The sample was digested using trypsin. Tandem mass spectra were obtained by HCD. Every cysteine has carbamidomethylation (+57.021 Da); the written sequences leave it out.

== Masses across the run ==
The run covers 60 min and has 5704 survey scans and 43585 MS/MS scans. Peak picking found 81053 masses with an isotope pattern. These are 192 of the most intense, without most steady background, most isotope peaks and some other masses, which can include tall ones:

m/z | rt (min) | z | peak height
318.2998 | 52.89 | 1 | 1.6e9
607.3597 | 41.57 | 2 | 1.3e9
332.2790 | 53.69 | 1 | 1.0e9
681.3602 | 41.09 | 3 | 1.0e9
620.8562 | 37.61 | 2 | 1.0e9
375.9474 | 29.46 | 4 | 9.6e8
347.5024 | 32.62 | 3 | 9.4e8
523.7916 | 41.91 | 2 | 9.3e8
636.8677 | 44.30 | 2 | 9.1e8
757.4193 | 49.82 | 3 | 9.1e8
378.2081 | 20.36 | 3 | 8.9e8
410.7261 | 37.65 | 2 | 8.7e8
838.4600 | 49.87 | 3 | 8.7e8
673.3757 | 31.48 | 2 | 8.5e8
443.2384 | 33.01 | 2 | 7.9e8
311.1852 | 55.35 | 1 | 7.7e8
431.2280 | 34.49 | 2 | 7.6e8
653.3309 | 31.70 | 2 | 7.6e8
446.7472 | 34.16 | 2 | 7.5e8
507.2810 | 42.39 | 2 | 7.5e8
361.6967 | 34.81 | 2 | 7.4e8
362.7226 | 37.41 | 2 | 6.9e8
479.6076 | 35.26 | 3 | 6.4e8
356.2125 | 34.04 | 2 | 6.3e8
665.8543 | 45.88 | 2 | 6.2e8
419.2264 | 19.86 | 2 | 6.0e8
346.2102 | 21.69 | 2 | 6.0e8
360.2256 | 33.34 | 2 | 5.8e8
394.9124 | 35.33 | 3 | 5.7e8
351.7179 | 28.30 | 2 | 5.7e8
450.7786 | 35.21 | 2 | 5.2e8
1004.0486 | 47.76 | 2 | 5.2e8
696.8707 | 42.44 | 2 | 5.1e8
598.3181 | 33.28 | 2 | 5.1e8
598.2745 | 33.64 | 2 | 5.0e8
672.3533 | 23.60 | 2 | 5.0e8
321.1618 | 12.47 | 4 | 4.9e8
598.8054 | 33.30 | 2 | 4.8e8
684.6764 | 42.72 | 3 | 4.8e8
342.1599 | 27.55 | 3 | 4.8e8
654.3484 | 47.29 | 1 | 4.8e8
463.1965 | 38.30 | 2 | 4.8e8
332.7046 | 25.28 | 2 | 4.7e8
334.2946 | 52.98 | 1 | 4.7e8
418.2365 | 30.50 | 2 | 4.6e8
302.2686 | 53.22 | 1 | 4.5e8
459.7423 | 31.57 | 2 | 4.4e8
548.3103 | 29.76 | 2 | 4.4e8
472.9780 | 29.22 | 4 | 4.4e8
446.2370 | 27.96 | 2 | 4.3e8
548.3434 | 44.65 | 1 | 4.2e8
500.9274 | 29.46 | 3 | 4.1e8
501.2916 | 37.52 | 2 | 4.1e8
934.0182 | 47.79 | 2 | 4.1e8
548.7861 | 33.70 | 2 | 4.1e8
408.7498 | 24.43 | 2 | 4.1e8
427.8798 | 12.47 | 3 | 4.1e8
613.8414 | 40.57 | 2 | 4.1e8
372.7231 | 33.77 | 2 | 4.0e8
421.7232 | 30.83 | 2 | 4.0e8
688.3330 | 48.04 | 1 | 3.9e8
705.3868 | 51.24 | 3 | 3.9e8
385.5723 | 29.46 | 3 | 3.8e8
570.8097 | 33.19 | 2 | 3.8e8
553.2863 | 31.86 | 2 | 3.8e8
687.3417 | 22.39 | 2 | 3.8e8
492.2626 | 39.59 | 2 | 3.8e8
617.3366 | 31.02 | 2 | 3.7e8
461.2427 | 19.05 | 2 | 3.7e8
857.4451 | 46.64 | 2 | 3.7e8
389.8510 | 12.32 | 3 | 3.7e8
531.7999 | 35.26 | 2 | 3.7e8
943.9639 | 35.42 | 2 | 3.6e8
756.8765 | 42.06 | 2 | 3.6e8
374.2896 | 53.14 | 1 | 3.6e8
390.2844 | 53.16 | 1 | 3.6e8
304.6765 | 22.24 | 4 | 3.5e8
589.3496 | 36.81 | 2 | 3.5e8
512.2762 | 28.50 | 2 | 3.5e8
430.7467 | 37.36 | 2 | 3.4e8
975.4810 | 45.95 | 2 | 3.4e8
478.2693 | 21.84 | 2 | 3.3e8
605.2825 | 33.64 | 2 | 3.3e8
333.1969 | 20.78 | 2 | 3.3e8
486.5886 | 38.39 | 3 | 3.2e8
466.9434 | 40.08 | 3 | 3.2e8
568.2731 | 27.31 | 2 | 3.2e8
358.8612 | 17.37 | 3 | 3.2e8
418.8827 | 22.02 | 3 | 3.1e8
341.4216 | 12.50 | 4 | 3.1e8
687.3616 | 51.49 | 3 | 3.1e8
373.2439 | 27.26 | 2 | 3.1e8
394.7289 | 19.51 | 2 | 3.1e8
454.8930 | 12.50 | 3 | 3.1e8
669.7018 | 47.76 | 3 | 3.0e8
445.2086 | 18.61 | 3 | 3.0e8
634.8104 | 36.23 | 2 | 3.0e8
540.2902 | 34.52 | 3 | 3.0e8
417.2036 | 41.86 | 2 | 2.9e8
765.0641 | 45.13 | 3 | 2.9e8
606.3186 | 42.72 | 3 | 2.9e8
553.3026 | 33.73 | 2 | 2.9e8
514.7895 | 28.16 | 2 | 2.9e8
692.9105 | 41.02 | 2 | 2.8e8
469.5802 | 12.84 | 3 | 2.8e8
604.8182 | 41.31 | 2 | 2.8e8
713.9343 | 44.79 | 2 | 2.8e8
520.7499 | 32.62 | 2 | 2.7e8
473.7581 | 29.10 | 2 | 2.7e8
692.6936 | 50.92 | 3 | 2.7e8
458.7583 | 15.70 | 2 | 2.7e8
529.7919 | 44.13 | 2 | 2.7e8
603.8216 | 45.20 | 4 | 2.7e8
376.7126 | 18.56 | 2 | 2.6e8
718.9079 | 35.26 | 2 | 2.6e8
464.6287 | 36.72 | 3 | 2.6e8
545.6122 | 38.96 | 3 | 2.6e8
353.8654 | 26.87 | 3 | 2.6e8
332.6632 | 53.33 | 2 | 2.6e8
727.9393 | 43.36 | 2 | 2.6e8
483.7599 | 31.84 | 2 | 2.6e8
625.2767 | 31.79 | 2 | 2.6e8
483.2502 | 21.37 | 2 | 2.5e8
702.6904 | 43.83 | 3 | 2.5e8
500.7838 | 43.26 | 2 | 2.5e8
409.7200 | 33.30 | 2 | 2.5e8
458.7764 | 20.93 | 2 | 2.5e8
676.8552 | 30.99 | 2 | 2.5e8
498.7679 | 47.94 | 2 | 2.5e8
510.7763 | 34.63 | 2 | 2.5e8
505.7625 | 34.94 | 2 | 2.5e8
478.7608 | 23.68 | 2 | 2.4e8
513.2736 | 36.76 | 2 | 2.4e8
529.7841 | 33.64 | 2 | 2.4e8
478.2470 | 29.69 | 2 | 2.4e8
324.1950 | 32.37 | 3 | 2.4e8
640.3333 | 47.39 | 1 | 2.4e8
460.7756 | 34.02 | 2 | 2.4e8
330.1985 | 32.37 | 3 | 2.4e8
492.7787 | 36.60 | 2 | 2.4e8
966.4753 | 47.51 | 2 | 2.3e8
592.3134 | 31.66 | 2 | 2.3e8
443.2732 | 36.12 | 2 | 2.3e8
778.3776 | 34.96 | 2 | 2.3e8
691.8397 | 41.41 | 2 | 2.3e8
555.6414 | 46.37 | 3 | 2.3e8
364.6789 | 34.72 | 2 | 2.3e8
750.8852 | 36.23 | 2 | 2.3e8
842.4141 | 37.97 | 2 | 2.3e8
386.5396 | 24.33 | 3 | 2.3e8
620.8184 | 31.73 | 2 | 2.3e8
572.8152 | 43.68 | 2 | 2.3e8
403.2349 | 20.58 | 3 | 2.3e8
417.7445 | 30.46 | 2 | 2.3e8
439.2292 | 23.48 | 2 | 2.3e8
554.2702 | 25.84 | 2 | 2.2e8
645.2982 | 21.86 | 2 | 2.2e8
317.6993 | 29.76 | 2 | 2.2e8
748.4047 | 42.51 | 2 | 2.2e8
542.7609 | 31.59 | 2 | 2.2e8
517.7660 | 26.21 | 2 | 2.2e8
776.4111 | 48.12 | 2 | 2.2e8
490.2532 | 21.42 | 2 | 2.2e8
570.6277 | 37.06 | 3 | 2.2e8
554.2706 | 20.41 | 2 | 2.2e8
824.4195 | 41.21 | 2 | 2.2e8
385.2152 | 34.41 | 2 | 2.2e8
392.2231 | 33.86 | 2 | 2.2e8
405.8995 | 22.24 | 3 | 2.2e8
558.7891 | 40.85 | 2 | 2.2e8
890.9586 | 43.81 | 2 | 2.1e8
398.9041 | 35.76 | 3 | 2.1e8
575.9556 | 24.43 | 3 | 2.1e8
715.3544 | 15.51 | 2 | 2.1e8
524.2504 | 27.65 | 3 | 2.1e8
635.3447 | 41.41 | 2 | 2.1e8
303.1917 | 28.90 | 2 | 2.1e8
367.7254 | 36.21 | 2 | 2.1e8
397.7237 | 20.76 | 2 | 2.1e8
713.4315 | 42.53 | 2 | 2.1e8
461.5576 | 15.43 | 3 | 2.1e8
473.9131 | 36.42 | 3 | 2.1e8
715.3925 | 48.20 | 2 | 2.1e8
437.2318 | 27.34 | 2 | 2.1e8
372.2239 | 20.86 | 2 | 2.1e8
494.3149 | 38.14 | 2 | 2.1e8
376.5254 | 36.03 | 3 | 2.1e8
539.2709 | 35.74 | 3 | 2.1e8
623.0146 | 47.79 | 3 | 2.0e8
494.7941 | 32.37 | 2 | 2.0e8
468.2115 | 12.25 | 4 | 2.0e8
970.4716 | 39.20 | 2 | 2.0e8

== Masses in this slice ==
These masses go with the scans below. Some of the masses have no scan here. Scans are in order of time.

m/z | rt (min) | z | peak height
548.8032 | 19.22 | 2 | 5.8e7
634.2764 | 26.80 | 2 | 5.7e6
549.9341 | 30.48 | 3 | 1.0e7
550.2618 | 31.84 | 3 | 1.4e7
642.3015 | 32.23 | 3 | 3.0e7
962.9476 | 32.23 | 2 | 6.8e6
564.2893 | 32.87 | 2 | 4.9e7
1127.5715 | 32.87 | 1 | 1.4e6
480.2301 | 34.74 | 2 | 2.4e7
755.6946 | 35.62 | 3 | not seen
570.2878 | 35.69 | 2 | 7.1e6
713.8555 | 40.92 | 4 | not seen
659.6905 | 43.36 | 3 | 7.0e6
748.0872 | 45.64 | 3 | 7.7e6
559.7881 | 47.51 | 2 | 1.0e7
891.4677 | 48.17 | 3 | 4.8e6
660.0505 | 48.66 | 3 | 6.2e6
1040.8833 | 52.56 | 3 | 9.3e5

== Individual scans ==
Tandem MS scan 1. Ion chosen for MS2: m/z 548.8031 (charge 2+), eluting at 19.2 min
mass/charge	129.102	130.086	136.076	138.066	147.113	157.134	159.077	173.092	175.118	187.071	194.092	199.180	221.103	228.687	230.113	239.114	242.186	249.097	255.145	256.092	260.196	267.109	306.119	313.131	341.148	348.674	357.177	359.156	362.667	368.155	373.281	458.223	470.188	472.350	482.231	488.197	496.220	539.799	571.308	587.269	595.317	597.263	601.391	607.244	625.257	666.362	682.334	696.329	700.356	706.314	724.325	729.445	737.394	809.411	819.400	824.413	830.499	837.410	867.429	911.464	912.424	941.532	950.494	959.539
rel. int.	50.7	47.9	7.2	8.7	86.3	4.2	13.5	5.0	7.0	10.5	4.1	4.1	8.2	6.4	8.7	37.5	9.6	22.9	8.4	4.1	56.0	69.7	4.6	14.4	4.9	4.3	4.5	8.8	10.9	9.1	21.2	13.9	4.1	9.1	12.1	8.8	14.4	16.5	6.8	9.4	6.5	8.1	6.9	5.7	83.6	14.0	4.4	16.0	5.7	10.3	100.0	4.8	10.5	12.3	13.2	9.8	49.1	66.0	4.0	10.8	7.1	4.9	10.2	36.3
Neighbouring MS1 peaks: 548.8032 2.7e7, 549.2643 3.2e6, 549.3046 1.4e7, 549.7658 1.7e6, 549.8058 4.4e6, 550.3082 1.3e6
Assignments:
mz,ion
147.113,y1
260.196,y2
373.281,y3
472.350,y4
601.391,y5
729.445,y6
830.499,y7
959.539,y8
267.109,b2
368.155,b3
496.220,b4
625.257,b5
313.131,b5++
724.325,b6
362.667,b6++
837.410,b7
950.494,b8
129.102,y1-H2O
130.086,y1-NH3
242.186,y2-H2O
941.532,y8-H2O
249.097,b2-H2O
607.244,b5-H2O
706.314,b6-H2O
819.400,b7-H2O
239.114,a2
597.263,a5
696.329,a6
809.411,a7
539.799,p-H2O++
230.113,int(TQ)
341.148,int(ETQ-H2O)
357.177,int(QEV)
359.156,int(ETQ)
458.223,int(TQEV)
488.197,int(ETQE)
Possible peptides:
1. HETQEVLLK, confident

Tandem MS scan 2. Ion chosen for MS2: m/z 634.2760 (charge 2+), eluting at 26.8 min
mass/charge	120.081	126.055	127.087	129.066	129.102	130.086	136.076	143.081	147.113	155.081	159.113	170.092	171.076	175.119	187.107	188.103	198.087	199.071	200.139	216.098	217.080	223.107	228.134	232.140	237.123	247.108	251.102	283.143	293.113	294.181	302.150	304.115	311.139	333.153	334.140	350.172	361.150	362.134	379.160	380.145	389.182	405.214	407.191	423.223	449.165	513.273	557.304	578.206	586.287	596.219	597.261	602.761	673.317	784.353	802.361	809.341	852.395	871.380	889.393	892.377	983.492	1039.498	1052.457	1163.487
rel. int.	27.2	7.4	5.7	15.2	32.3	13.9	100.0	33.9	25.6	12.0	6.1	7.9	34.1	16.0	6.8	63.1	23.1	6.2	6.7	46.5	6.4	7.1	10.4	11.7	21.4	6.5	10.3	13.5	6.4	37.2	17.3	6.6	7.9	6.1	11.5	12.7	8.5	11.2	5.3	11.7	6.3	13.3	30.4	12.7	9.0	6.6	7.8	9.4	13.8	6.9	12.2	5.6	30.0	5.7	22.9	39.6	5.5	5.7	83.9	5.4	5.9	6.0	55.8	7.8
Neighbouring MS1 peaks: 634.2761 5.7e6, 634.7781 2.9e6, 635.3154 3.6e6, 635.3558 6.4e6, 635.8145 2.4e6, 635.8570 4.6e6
Assignments:
mz,ion
147.113,y1
294.181,y2
423.223,y3
586.287,y4
673.317,y5
802.361,y6
889.393,y7
1052.457,y8
216.098,b2
379.160,b3
129.102,y1-H2O
130.086,y1-NH3
405.214,y3-H2O
784.353,y6-H2O
871.380,y7-H2O
198.087,b2-H2O
199.071,b2-NH3
361.150,b3-H2O
362.134,b3-NH3
449.165,b4-NH3
578.206,b5-NH3
188.103,a2
217.080,int(SE)
223.107,int(YS-CO)
251.102,int(YS)
293.113,int(YE)
304.115,int(SES)
380.145,int(YSE)
120.081,imm F
136.076,imm Y
Possible peptides:
1. NTYSESYEFK, confident

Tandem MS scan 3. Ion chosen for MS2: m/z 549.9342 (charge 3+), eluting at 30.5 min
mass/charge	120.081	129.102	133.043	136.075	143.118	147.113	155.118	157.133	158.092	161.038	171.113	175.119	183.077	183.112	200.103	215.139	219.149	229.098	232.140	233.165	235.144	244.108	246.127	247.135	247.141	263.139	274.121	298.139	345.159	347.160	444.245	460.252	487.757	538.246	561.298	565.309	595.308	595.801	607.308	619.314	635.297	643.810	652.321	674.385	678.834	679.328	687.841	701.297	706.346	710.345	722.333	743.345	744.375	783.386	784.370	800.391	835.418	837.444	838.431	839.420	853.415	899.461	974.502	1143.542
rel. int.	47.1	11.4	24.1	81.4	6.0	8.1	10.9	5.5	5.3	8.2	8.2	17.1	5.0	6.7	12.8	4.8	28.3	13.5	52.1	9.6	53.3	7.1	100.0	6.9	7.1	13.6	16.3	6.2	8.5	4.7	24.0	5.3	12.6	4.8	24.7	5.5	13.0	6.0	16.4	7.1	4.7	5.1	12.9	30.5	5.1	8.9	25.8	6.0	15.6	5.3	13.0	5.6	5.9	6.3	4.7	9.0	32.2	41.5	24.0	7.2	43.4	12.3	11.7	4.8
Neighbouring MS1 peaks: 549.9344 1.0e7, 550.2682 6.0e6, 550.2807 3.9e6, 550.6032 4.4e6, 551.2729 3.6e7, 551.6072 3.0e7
Assignments:
mz,ion
175.119,y1
232.140,y2
460.252,y4
561.298,y5
674.385,y6
837.444,y7
974.502,y8
487.757,y8++
652.321,y12++
687.841,y13++
744.375,y14++
274.121,b2
345.159,b3
158.092,y1-NH3
643.810,y12-NH3++
678.834,y13-H2O++
679.328,y13-NH3++
133.043,a1
246.127,a2
215.139,int(IT)
136.075,imm Y
Possible peptides:
1. CLANGGTHYITLDGR, confident

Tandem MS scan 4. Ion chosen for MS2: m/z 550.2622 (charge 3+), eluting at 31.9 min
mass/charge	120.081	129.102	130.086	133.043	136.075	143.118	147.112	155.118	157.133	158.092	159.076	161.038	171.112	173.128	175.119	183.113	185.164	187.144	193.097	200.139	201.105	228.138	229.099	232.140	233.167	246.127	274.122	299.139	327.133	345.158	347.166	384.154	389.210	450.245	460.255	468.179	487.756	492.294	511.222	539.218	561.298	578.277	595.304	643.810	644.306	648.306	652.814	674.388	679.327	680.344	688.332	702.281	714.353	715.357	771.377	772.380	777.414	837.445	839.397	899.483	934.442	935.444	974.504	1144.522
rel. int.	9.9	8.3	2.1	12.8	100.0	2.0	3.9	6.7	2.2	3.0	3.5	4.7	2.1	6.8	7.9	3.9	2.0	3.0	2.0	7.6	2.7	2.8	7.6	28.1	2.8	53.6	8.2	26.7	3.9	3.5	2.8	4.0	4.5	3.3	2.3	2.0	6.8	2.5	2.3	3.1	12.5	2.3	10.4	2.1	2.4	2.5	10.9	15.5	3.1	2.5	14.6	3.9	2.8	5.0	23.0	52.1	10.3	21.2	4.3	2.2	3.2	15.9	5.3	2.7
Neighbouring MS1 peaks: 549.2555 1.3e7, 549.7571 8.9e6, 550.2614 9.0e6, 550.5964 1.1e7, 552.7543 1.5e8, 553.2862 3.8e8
Compared with scan 3, this peptide measures about 0.98 Da heavier. Shared peaks include scan 3's y1, y2, y4, y5, y6, y7, y8 and y8++. Shifted by that mass, divided by the ion's charge: scan 3's y12++ to 652.814, y13++ to 688.332.
Assignments:
mz,ion
175.119,y1
232.140,y2
347.166,y3
460.255,y4
561.298,y5
674.388,y6
837.445,y7
974.504,y8
487.756,y8++
595.304,y11++
652.814,y12++
688.332,y13++
274.122,b2
345.158,b3
158.092,y1-NH3
643.810,y12-H2O++
644.306,y12-NH3++
679.327,y13-H2O++
133.043,a1
246.127,a2
159.076,int(GT)
136.075,imm Y
Possible peptides:
1. CLAN[+0.9840]GGTHYITLDGR, confident

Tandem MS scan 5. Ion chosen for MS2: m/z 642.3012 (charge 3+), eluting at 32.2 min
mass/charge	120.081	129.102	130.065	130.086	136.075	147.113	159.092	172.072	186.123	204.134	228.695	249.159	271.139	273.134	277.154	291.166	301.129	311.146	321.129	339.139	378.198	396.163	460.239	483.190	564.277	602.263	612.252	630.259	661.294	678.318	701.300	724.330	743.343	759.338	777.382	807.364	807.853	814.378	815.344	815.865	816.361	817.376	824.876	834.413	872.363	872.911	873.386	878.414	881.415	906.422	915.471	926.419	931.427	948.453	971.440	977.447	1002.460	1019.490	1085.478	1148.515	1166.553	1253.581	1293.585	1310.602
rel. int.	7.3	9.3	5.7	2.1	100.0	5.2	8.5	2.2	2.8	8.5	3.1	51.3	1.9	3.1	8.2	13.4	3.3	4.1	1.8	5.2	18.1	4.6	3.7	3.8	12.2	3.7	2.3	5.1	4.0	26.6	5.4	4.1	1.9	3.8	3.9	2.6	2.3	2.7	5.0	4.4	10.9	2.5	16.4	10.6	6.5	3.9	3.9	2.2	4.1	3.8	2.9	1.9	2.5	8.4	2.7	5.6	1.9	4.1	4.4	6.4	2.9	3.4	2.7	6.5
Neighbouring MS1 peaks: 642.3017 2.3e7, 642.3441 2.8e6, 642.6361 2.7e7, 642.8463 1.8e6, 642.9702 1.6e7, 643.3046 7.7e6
Assignments:
mz,ion
147.113,y1
204.134,y2
291.166,y3
378.198,y4
564.277,y5
678.318,y6
777.382,y7
834.413,y8
948.453,y9
1019.490,y10
1166.553,y11
1253.581,y12
1310.602,y13
724.330,y14++
824.876,y17++
881.415,y18++
277.154,b2
759.338,b8
906.422,b9
977.447,b10
1148.515,b12
129.102,y1-H2O
130.086,y1-NH3
186.123,y2-H2O
661.294,y6-NH3
817.376,y8-NH3
931.427,y9-NH3
1002.460,y10-NH3
1293.585,y13-NH3
815.865,y17-H2O++
816.361,y17-NH3++
872.911,y18-NH3++
249.159,a2
878.414,a9
172.072,int(NG)
271.139,int(NGV)
273.134,int(NW-CO)
301.129,int(NW)
339.139,int(GGSH)
120.081,imm F
136.075,imm Y
159.092,imm W
Possible peptides:
1. YLGGSHGSFANGVNWSSGK, confident

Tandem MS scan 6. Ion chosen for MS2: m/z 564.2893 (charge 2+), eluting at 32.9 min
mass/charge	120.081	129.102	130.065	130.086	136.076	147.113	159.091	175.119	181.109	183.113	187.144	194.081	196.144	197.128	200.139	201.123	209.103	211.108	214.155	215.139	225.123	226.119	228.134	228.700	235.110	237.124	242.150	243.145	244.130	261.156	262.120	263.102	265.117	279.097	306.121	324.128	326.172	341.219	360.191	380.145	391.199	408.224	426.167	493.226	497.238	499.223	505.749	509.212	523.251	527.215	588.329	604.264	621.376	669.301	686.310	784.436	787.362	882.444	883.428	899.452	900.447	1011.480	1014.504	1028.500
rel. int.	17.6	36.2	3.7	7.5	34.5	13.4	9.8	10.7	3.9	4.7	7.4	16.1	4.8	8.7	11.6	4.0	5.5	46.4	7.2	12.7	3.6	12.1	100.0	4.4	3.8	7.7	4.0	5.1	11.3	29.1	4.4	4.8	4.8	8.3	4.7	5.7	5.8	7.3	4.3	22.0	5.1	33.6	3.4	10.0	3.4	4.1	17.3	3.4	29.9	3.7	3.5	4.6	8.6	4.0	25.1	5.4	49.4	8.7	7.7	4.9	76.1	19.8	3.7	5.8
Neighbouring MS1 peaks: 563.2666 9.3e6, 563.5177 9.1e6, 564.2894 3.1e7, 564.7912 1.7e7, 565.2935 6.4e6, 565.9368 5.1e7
Assignments:
mz,ion
147.113,y1
261.156,y2
408.224,y3
523.251,y4
686.310,y5
787.362,y6
900.447,y7
1028.500,y8
228.134,b2
341.219,b3
129.102,y1-H2O
130.086,y1-NH3
243.145,y2-H2O
244.130,y2-NH3
391.199,y3-NH3
882.444,y7-H2O
883.428,y7-NH3
1011.480,y8-NH3
505.749,y8-H2O++
211.108,b2-NH3
200.139,a2
187.144,int(LT-CO)
197.128,int(LT-H2O)
214.155,int(QL-CO)
215.139,int(LT)
235.110,int(DF-CO)
237.124,int(TY-CO)
242.150,int(QL)
262.120,int(FN)
263.102,int(DF)
265.117,int(TY)
279.097,int(YD)
380.145,int(TYD)
426.167,int(YDF)
493.226,int(LTYD)
527.215,int(TYDF)
120.081,imm F
136.076,imm Y
Possible peptides:
1. VQLTYDFNK, confident

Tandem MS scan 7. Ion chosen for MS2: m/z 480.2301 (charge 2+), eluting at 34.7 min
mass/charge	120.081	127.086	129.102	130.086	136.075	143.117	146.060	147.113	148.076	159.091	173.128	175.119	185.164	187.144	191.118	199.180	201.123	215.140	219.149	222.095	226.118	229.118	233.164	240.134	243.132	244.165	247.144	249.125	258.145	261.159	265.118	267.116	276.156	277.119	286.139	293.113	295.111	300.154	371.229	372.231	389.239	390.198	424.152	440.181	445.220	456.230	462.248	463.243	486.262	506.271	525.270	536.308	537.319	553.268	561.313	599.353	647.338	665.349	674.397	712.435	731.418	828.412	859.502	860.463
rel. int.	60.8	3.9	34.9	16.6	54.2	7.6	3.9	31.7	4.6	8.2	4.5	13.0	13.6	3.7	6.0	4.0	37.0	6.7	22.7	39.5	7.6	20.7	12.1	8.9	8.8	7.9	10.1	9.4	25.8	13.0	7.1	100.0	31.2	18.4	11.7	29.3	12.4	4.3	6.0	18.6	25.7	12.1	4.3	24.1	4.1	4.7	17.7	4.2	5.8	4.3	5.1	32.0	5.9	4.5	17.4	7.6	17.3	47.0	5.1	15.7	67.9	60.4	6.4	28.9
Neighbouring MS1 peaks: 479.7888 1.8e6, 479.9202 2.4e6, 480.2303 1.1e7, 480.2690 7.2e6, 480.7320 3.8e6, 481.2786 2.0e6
Assignments:
mz,ion
147.113,y1
276.156,y2
389.239,y3
536.308,y4
665.349,y5
828.412,y6
295.111,b2
424.152,b3
129.102,y1-H2O
130.086,y1-NH3
258.145,y2-H2O
371.229,y3-H2O
647.338,y5-H2O
267.116,a2
215.140,int(LE-CO)
233.164,int(FL-CO)
243.132,int(LE)
249.125,int(EF-CO)
261.159,int(FL)
265.118,int(YE-CO)
277.119,int(EF)
293.113,int(YE)
440.181,int(YEF)
553.268,int(YEFL)
120.081,imm F
136.075,imm Y
Possible peptides:
1. MYEFLEK, fairly confident

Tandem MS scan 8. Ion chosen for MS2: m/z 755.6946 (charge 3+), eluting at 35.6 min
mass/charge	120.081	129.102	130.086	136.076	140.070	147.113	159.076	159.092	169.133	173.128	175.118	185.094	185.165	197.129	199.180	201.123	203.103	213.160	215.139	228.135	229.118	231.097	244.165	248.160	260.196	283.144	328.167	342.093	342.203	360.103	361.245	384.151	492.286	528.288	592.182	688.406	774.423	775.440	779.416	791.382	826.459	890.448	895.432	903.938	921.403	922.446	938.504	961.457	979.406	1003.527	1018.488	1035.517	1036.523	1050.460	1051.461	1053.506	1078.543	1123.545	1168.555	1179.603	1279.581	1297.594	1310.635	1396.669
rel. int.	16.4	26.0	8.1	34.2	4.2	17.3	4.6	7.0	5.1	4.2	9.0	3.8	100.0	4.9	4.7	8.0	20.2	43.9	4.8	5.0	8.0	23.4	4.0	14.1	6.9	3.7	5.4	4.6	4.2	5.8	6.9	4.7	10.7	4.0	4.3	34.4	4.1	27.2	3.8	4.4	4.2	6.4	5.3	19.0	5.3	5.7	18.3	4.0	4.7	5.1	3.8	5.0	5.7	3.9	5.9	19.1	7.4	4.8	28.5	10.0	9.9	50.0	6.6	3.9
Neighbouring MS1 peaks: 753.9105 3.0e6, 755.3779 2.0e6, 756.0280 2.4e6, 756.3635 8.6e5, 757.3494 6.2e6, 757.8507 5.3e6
Assignments:
mz,ion
147.113,y1
260.196,y2
1078.543,y9
1179.603,y10
1310.635,y11
903.938,y16++
961.457,y17++
231.097,b2
129.102,y1-H2O
130.086,y1-NH3
1003.527,y8-H2O
895.432,y16-NH3++
1051.461,b19-NH3++
203.103,a2
384.151,int(DPNG)
136.076,imm Y
Possible peptides:
1. TELDPNGDLMTGYTERPDLK, fairly confident

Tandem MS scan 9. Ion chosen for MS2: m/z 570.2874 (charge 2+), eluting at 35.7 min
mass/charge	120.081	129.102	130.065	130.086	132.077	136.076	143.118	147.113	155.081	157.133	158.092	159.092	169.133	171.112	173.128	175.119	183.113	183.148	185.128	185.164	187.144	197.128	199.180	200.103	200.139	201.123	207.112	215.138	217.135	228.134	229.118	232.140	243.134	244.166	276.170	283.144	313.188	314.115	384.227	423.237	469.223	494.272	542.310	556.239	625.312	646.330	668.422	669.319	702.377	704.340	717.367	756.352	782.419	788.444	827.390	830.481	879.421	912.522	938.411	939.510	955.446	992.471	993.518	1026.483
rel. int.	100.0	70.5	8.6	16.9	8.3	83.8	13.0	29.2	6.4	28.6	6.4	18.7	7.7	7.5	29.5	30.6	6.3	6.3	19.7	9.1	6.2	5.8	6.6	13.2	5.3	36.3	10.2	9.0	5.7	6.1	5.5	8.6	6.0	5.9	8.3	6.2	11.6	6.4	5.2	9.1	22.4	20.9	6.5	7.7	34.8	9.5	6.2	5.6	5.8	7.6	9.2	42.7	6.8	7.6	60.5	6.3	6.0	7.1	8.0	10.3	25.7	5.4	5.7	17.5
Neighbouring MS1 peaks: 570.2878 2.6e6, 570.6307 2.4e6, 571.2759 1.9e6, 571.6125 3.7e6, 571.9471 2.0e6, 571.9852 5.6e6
Assignments:
mz,ion
175.119,y1
276.170,y2
423.237,y3
494.272,y4
625.312,y5
756.352,y6
827.390,y7
955.446,y8
1026.483,y9
185.128,b2
313.188,b3
384.227,b4
158.092,y1-NH3
938.411,y8-NH3
469.223,y8-H2O++
157.133,a2
200.103,int(AQ)
120.081,imm F
Possible peptides:
1. LAQAMMAFTR, confident

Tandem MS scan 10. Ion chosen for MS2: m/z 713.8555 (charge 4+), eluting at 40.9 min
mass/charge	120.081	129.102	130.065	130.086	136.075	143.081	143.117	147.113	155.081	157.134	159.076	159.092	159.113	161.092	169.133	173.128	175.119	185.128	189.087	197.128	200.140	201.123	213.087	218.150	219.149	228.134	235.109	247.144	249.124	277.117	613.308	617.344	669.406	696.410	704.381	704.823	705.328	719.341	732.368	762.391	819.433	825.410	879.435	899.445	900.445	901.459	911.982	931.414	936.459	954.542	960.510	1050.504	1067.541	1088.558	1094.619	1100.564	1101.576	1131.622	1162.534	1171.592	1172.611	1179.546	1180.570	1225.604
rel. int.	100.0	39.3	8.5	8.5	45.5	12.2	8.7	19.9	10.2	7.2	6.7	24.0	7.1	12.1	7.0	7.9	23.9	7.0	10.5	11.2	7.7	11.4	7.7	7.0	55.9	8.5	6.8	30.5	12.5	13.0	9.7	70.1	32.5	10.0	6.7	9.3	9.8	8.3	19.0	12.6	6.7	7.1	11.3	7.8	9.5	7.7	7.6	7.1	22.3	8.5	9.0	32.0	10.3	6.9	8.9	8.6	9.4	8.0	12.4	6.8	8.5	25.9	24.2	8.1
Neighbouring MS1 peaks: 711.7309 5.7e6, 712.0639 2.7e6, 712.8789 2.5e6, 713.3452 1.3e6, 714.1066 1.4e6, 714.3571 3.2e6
Assignments:
mz,ion
147.113,y1
218.150,y2
960.510,y9
1088.558,y10
1225.604,y11
613.308,y11++
762.391,y14++
911.982,y17++
1067.541,y20++
189.087,b2
719.341,b6
931.414,b8
129.102,y1-H2O
130.086,y1-NH3
200.140,y2-H2O
201.123,y2-NH3
161.092,a2
159.092,imm W
Possible peptides:
1. STWDKTPDVDAINALHQSELDALNAK, fairly confident

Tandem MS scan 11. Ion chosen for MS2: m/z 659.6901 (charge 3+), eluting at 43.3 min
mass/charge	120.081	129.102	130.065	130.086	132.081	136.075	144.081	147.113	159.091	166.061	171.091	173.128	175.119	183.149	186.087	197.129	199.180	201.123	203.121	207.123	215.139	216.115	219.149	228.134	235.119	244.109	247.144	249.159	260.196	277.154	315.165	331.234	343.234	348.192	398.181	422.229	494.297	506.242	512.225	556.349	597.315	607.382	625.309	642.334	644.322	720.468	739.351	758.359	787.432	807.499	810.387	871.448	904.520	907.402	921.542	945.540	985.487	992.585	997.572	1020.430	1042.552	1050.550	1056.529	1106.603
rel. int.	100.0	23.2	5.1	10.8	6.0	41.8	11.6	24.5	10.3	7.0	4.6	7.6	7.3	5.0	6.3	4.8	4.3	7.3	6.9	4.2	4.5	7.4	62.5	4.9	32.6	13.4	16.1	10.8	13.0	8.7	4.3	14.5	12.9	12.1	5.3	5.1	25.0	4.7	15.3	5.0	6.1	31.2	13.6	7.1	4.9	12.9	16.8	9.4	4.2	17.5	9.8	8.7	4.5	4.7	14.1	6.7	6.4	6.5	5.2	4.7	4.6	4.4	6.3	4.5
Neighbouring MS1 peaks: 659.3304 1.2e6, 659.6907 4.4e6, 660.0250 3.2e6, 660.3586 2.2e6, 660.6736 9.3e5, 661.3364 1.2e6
Assignments:
mz,ion
147.113,y1
260.196,y2
331.234,y3
494.297,y4
607.382,y5
720.468,y6
807.499,y7
921.542,y8
992.585,y9
247.144,b2
644.322,b5
758.359,b6
871.448,b7
985.487,b8
1056.529,b9
129.102,y1-H2O
130.086,y1-NH3
904.520,y8-NH3
219.149,a2
173.128,int(SI-CO)
186.087,int(NA)
197.129,int(VP)
201.123,int(SI)
207.123,int(PH-CO)
228.134,int(NL)
235.119,int(PH)
249.159,int(IY-CO)
277.154,int(IY)
315.165,int(NSI)
348.192,int(IYA)
398.181,int(PHY)
512.225,int(PHYN)
625.309,int(PHYNL)
739.351,int(PHYNLN)
120.081,imm F
136.075,imm Y
Possible peptides:
1. FVPHYNLNANSIIYALK, confident

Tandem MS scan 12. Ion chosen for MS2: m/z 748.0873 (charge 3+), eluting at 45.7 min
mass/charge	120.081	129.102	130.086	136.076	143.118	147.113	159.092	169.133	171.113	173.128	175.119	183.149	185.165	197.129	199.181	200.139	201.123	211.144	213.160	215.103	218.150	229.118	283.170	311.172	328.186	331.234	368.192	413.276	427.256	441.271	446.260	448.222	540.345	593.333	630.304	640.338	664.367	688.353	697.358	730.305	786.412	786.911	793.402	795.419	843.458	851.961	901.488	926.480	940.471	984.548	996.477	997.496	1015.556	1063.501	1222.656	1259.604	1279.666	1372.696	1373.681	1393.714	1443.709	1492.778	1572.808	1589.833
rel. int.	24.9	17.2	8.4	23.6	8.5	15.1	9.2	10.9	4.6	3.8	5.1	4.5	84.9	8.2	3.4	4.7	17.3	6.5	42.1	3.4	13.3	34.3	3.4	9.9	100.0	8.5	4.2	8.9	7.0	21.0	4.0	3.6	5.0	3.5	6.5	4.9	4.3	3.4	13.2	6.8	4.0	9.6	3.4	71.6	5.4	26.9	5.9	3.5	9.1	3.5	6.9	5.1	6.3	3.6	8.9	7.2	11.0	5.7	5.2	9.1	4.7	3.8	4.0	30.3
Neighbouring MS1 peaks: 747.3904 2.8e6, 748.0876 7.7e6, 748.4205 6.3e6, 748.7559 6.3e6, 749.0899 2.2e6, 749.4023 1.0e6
Assignments:
mz,ion
147.113,y1
218.150,y2
331.234,y3
446.260,y4
593.333,y5
664.367,y6
793.402,y7
940.471,y8
1222.656,y11
1279.666,y12
640.338,y12++
1393.714,y13
697.358,y13++
1492.778,y14
1589.833,y15
795.419,y15++
851.961,y16++
901.488,y17++
1015.556,y19++
213.160,b2
328.186,b3
441.271,b4
129.102,y1-H2O
130.086,y1-NH3
200.139,y2-H2O
201.123,y2-NH3
688.353,y13-H2O++
1572.808,y15-NH3
786.412,y15-H2O++
786.911,y15-NH3++
185.165,a2
413.276,a4
169.133,int(PV-CO)
183.149,int(IP-CO)
197.129,int(PV)
211.144,int(IP)
215.103,int(VD)
229.118,int(DL)
311.172,int(PVN)
368.192,int(PVNG)
427.256,int(VDLV)
120.081,imm F
Possible peptides:
1. LVDLVIPVNGPGKFEAFDLAK, confident

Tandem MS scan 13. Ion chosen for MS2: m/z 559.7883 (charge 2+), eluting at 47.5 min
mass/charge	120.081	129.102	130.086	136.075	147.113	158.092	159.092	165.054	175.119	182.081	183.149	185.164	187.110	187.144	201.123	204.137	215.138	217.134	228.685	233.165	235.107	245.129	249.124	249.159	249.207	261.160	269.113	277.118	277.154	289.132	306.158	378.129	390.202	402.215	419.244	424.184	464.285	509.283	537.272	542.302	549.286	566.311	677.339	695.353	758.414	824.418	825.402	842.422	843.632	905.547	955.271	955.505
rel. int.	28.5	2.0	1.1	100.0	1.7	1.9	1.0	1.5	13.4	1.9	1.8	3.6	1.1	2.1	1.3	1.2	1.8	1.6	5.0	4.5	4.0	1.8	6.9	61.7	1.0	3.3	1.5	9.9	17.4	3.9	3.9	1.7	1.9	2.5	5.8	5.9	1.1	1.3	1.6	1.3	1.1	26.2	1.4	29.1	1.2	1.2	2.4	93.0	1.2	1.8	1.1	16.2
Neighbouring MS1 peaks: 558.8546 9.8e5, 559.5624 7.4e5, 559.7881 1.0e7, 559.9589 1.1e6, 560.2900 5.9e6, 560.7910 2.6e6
Assignments:
mz,ion
175.119,y1
419.244,y3
566.311,y4
695.353,y5
842.422,y6
955.505,y7
277.154,b2
158.092,y1-NH3
402.215,y3-NH3
549.286,y4-NH3
677.339,y5-H2O
824.418,y6-H2O
825.402,y6-NH3
249.159,a2
233.165,int(LF-CO)
249.124,int(FE-CO)
261.160,int(LF)
277.118,int(FE)
390.202,int(LFE)
424.184,int(FEF)
537.272,int(LFEF)
120.081,imm F
136.075,imm Y
Possible peptides:
1. YLFEFMLR, fairly confident

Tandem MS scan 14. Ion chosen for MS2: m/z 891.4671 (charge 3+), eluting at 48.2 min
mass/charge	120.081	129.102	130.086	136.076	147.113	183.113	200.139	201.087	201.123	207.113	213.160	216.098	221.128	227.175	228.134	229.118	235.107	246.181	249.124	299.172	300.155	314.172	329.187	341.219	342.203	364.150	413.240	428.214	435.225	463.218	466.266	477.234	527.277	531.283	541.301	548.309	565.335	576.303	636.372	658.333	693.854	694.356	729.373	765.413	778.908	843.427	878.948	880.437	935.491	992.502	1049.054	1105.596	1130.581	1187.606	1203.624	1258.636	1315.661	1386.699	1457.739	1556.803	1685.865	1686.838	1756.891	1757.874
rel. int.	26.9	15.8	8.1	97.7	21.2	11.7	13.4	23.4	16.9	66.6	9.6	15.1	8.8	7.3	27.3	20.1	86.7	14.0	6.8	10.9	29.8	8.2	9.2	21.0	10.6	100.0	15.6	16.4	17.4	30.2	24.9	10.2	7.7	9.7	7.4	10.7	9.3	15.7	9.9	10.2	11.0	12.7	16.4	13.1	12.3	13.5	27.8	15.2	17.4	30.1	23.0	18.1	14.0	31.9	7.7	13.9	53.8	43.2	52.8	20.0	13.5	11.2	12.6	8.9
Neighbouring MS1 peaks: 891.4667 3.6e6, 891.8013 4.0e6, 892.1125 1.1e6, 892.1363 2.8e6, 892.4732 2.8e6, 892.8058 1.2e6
Assignments:
mz,ion
147.113,y1
246.181,y2
466.266,y4
565.335,y5
636.372,y6
765.413,y7
880.437,y8
1130.581,y10
1187.606,y11
1258.636,y12
1315.661,y13
658.333,y13++
1386.699,y14
693.854,y14++
1457.739,y15
729.373,y15++
1556.803,y16
778.908,y16++
1685.865,y17
843.427,y17++
1756.891,y18
878.948,y18++
935.491,y19++
992.502,y20++
1049.054,y21++
1105.596,y22++
235.107,b2
364.150,b3
463.218,b4
576.303,b5
129.102,y1-H2O
130.086,y1-NH3
548.309,y5-NH3
207.113,a2
435.225,a4
200.139,int(LN-CO)
201.087,int(AE)
201.123,int(EV-CO)
213.160,int(VL)
227.175,int(LL)
228.134,int(LN)
229.118,int(EV)
299.172,int(NLA)
300.155,int(AEV)
314.172,int(LAE)
341.219,int(LLN)
342.203,int(EVL)
413.240,int(AEVL)
428.214,int(NLAE)
136.076,imm Y
694.356,y14++ M+1
Possible peptides:
1. YAEVLLNLAEVAAGAGHLDEAVGYVK, confident

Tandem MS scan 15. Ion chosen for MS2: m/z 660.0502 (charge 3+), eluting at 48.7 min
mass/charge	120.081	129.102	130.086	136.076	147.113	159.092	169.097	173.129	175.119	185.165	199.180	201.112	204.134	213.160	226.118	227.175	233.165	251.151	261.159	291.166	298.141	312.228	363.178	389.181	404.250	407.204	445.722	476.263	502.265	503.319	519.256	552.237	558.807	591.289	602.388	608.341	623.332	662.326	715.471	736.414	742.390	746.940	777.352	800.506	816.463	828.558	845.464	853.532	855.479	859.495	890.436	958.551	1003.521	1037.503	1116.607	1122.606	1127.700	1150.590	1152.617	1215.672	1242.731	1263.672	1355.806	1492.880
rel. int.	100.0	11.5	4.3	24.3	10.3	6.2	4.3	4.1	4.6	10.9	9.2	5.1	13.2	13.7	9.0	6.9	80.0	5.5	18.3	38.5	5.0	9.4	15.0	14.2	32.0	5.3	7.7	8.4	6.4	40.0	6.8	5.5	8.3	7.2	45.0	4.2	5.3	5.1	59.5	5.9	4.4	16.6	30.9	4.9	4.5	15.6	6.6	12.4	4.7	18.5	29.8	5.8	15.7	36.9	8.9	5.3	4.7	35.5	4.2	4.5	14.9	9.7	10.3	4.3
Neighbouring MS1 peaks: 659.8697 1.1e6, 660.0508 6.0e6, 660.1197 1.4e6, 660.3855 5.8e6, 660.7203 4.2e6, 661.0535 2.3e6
Assignments:
mz,ion
147.113,y1
204.134,y2
291.166,y3
404.250,y4
503.319,y5
602.388,y6
715.471,y7
828.558,y8
1127.700,y11
1242.731,y12
1355.806,y13
1492.880,y14
746.940,y14++
859.495,y16++
261.159,b2
623.332,b5
736.414,b6
1037.503,b9
519.256,b9++
1150.590,b10
1263.672,b11
129.102,y1-H2O
130.086,y1-NH3
233.165,a2
185.165,int(LV-CO)
199.180,int(LI-CO)
213.160,int(LV)
226.118,int(PQ)
227.175,int(LI)
251.151,int(HI)
312.228,int(LVV)
363.178,int(PQH)
476.263,int(LPQH)
591.289,int(PQHID)
662.326,int(PQHIDA)
120.081,imm F
Possible peptides:
1. FLPQHIDADLILVVLSGK, confident

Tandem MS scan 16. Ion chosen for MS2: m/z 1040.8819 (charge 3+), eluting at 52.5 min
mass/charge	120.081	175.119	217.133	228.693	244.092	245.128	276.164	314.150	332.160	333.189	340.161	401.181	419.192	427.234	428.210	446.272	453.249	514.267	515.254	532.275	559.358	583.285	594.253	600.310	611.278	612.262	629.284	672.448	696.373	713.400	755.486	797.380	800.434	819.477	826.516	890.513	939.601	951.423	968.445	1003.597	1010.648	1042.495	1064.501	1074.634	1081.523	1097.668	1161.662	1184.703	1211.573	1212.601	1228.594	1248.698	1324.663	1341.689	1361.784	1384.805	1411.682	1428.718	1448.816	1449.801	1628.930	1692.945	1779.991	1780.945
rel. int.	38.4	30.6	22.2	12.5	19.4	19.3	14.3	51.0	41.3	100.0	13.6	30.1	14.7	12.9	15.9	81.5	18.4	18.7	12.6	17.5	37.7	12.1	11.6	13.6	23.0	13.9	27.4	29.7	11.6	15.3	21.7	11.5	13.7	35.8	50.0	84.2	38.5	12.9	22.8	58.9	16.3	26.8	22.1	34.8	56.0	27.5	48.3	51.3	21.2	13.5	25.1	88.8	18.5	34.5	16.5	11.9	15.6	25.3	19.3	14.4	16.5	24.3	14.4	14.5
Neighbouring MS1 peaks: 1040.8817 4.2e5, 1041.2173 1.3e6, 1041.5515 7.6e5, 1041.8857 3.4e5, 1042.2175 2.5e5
Assignments:
mz,ion
175.119,y1
276.164,y2
333.189,y3
446.272,y4
559.358,y5
672.448,y6
819.477,y7
890.513,y8
1003.597,y9
1074.634,y10
1161.662,y11
1248.698,y12
1361.784,y13
1448.816,y14
1692.945,y16
1779.991,y17
428.210,b4
515.254,b5
629.284,b6
797.380,b8
968.445,b10
1081.523,b11
1228.594,b12
1341.689,b13
1428.718,b14
826.516,y8-CH4SO
939.601,y9-CH4SO
1097.668,y11-CH4SO
1184.703,y12-CH4SO
1628.930,y16-CH4SO
611.278,b6-H2O
612.262,b6-NH3
951.423,b10-NH3
1064.501,b11-NH3
1211.573,b12-NH3
1324.663,b13-NH3
1411.682,b14-NH3
217.133,int(PF-CO)
244.092,int(NE)
245.128,int(PF)
314.150,int(SPF-H2O)
332.160,int(SPF)
340.161,int(NPAG)
419.192,int(SPFS)
453.249,int(PAGNI)
532.275,int(PFSIS)
600.310,int(PAGNIF)
120.081,imm F
Possible peptides:
1. ALNESNPAGNIFISPFSISSALAM[+15.9949]ILLGTR, confident

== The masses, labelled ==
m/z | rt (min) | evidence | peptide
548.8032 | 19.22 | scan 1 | HETQEVLLK
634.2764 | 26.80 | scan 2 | NTYSESYEFK
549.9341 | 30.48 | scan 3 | CLANGGTHYITLDGR
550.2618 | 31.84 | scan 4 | CLAN[+0.9840]GGTHYITLDGR
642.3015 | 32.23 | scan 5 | YLGGSHGSFANGVNWSSGK
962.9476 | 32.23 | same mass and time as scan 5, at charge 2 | YLGGSHGSFANGVNWSSGK
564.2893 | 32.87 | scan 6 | VQLTYDFNK
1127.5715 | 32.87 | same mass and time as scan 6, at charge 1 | VQLTYDFNK
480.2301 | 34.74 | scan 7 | MYEFLEK
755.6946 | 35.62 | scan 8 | TELDPNGDLMTGYTERPDLK
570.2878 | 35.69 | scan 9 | LAQAMMAFTR
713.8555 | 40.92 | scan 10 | STWDKTPDVDAINALHQSELDALNAK
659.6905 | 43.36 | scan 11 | FVPHYNLNANSIIYALK
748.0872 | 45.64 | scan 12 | LVDLVIPVNGPGKFEAFDLAK
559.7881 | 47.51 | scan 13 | YLFEFMLR
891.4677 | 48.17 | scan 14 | YAEVLLNLAEVAAGAGHLDEAVGYVK
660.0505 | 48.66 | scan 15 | FLPQHIDADLILVVLSGK
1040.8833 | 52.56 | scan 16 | ALNESNPAGNIFISPFSISSALAM[+15.9949]ILLGTR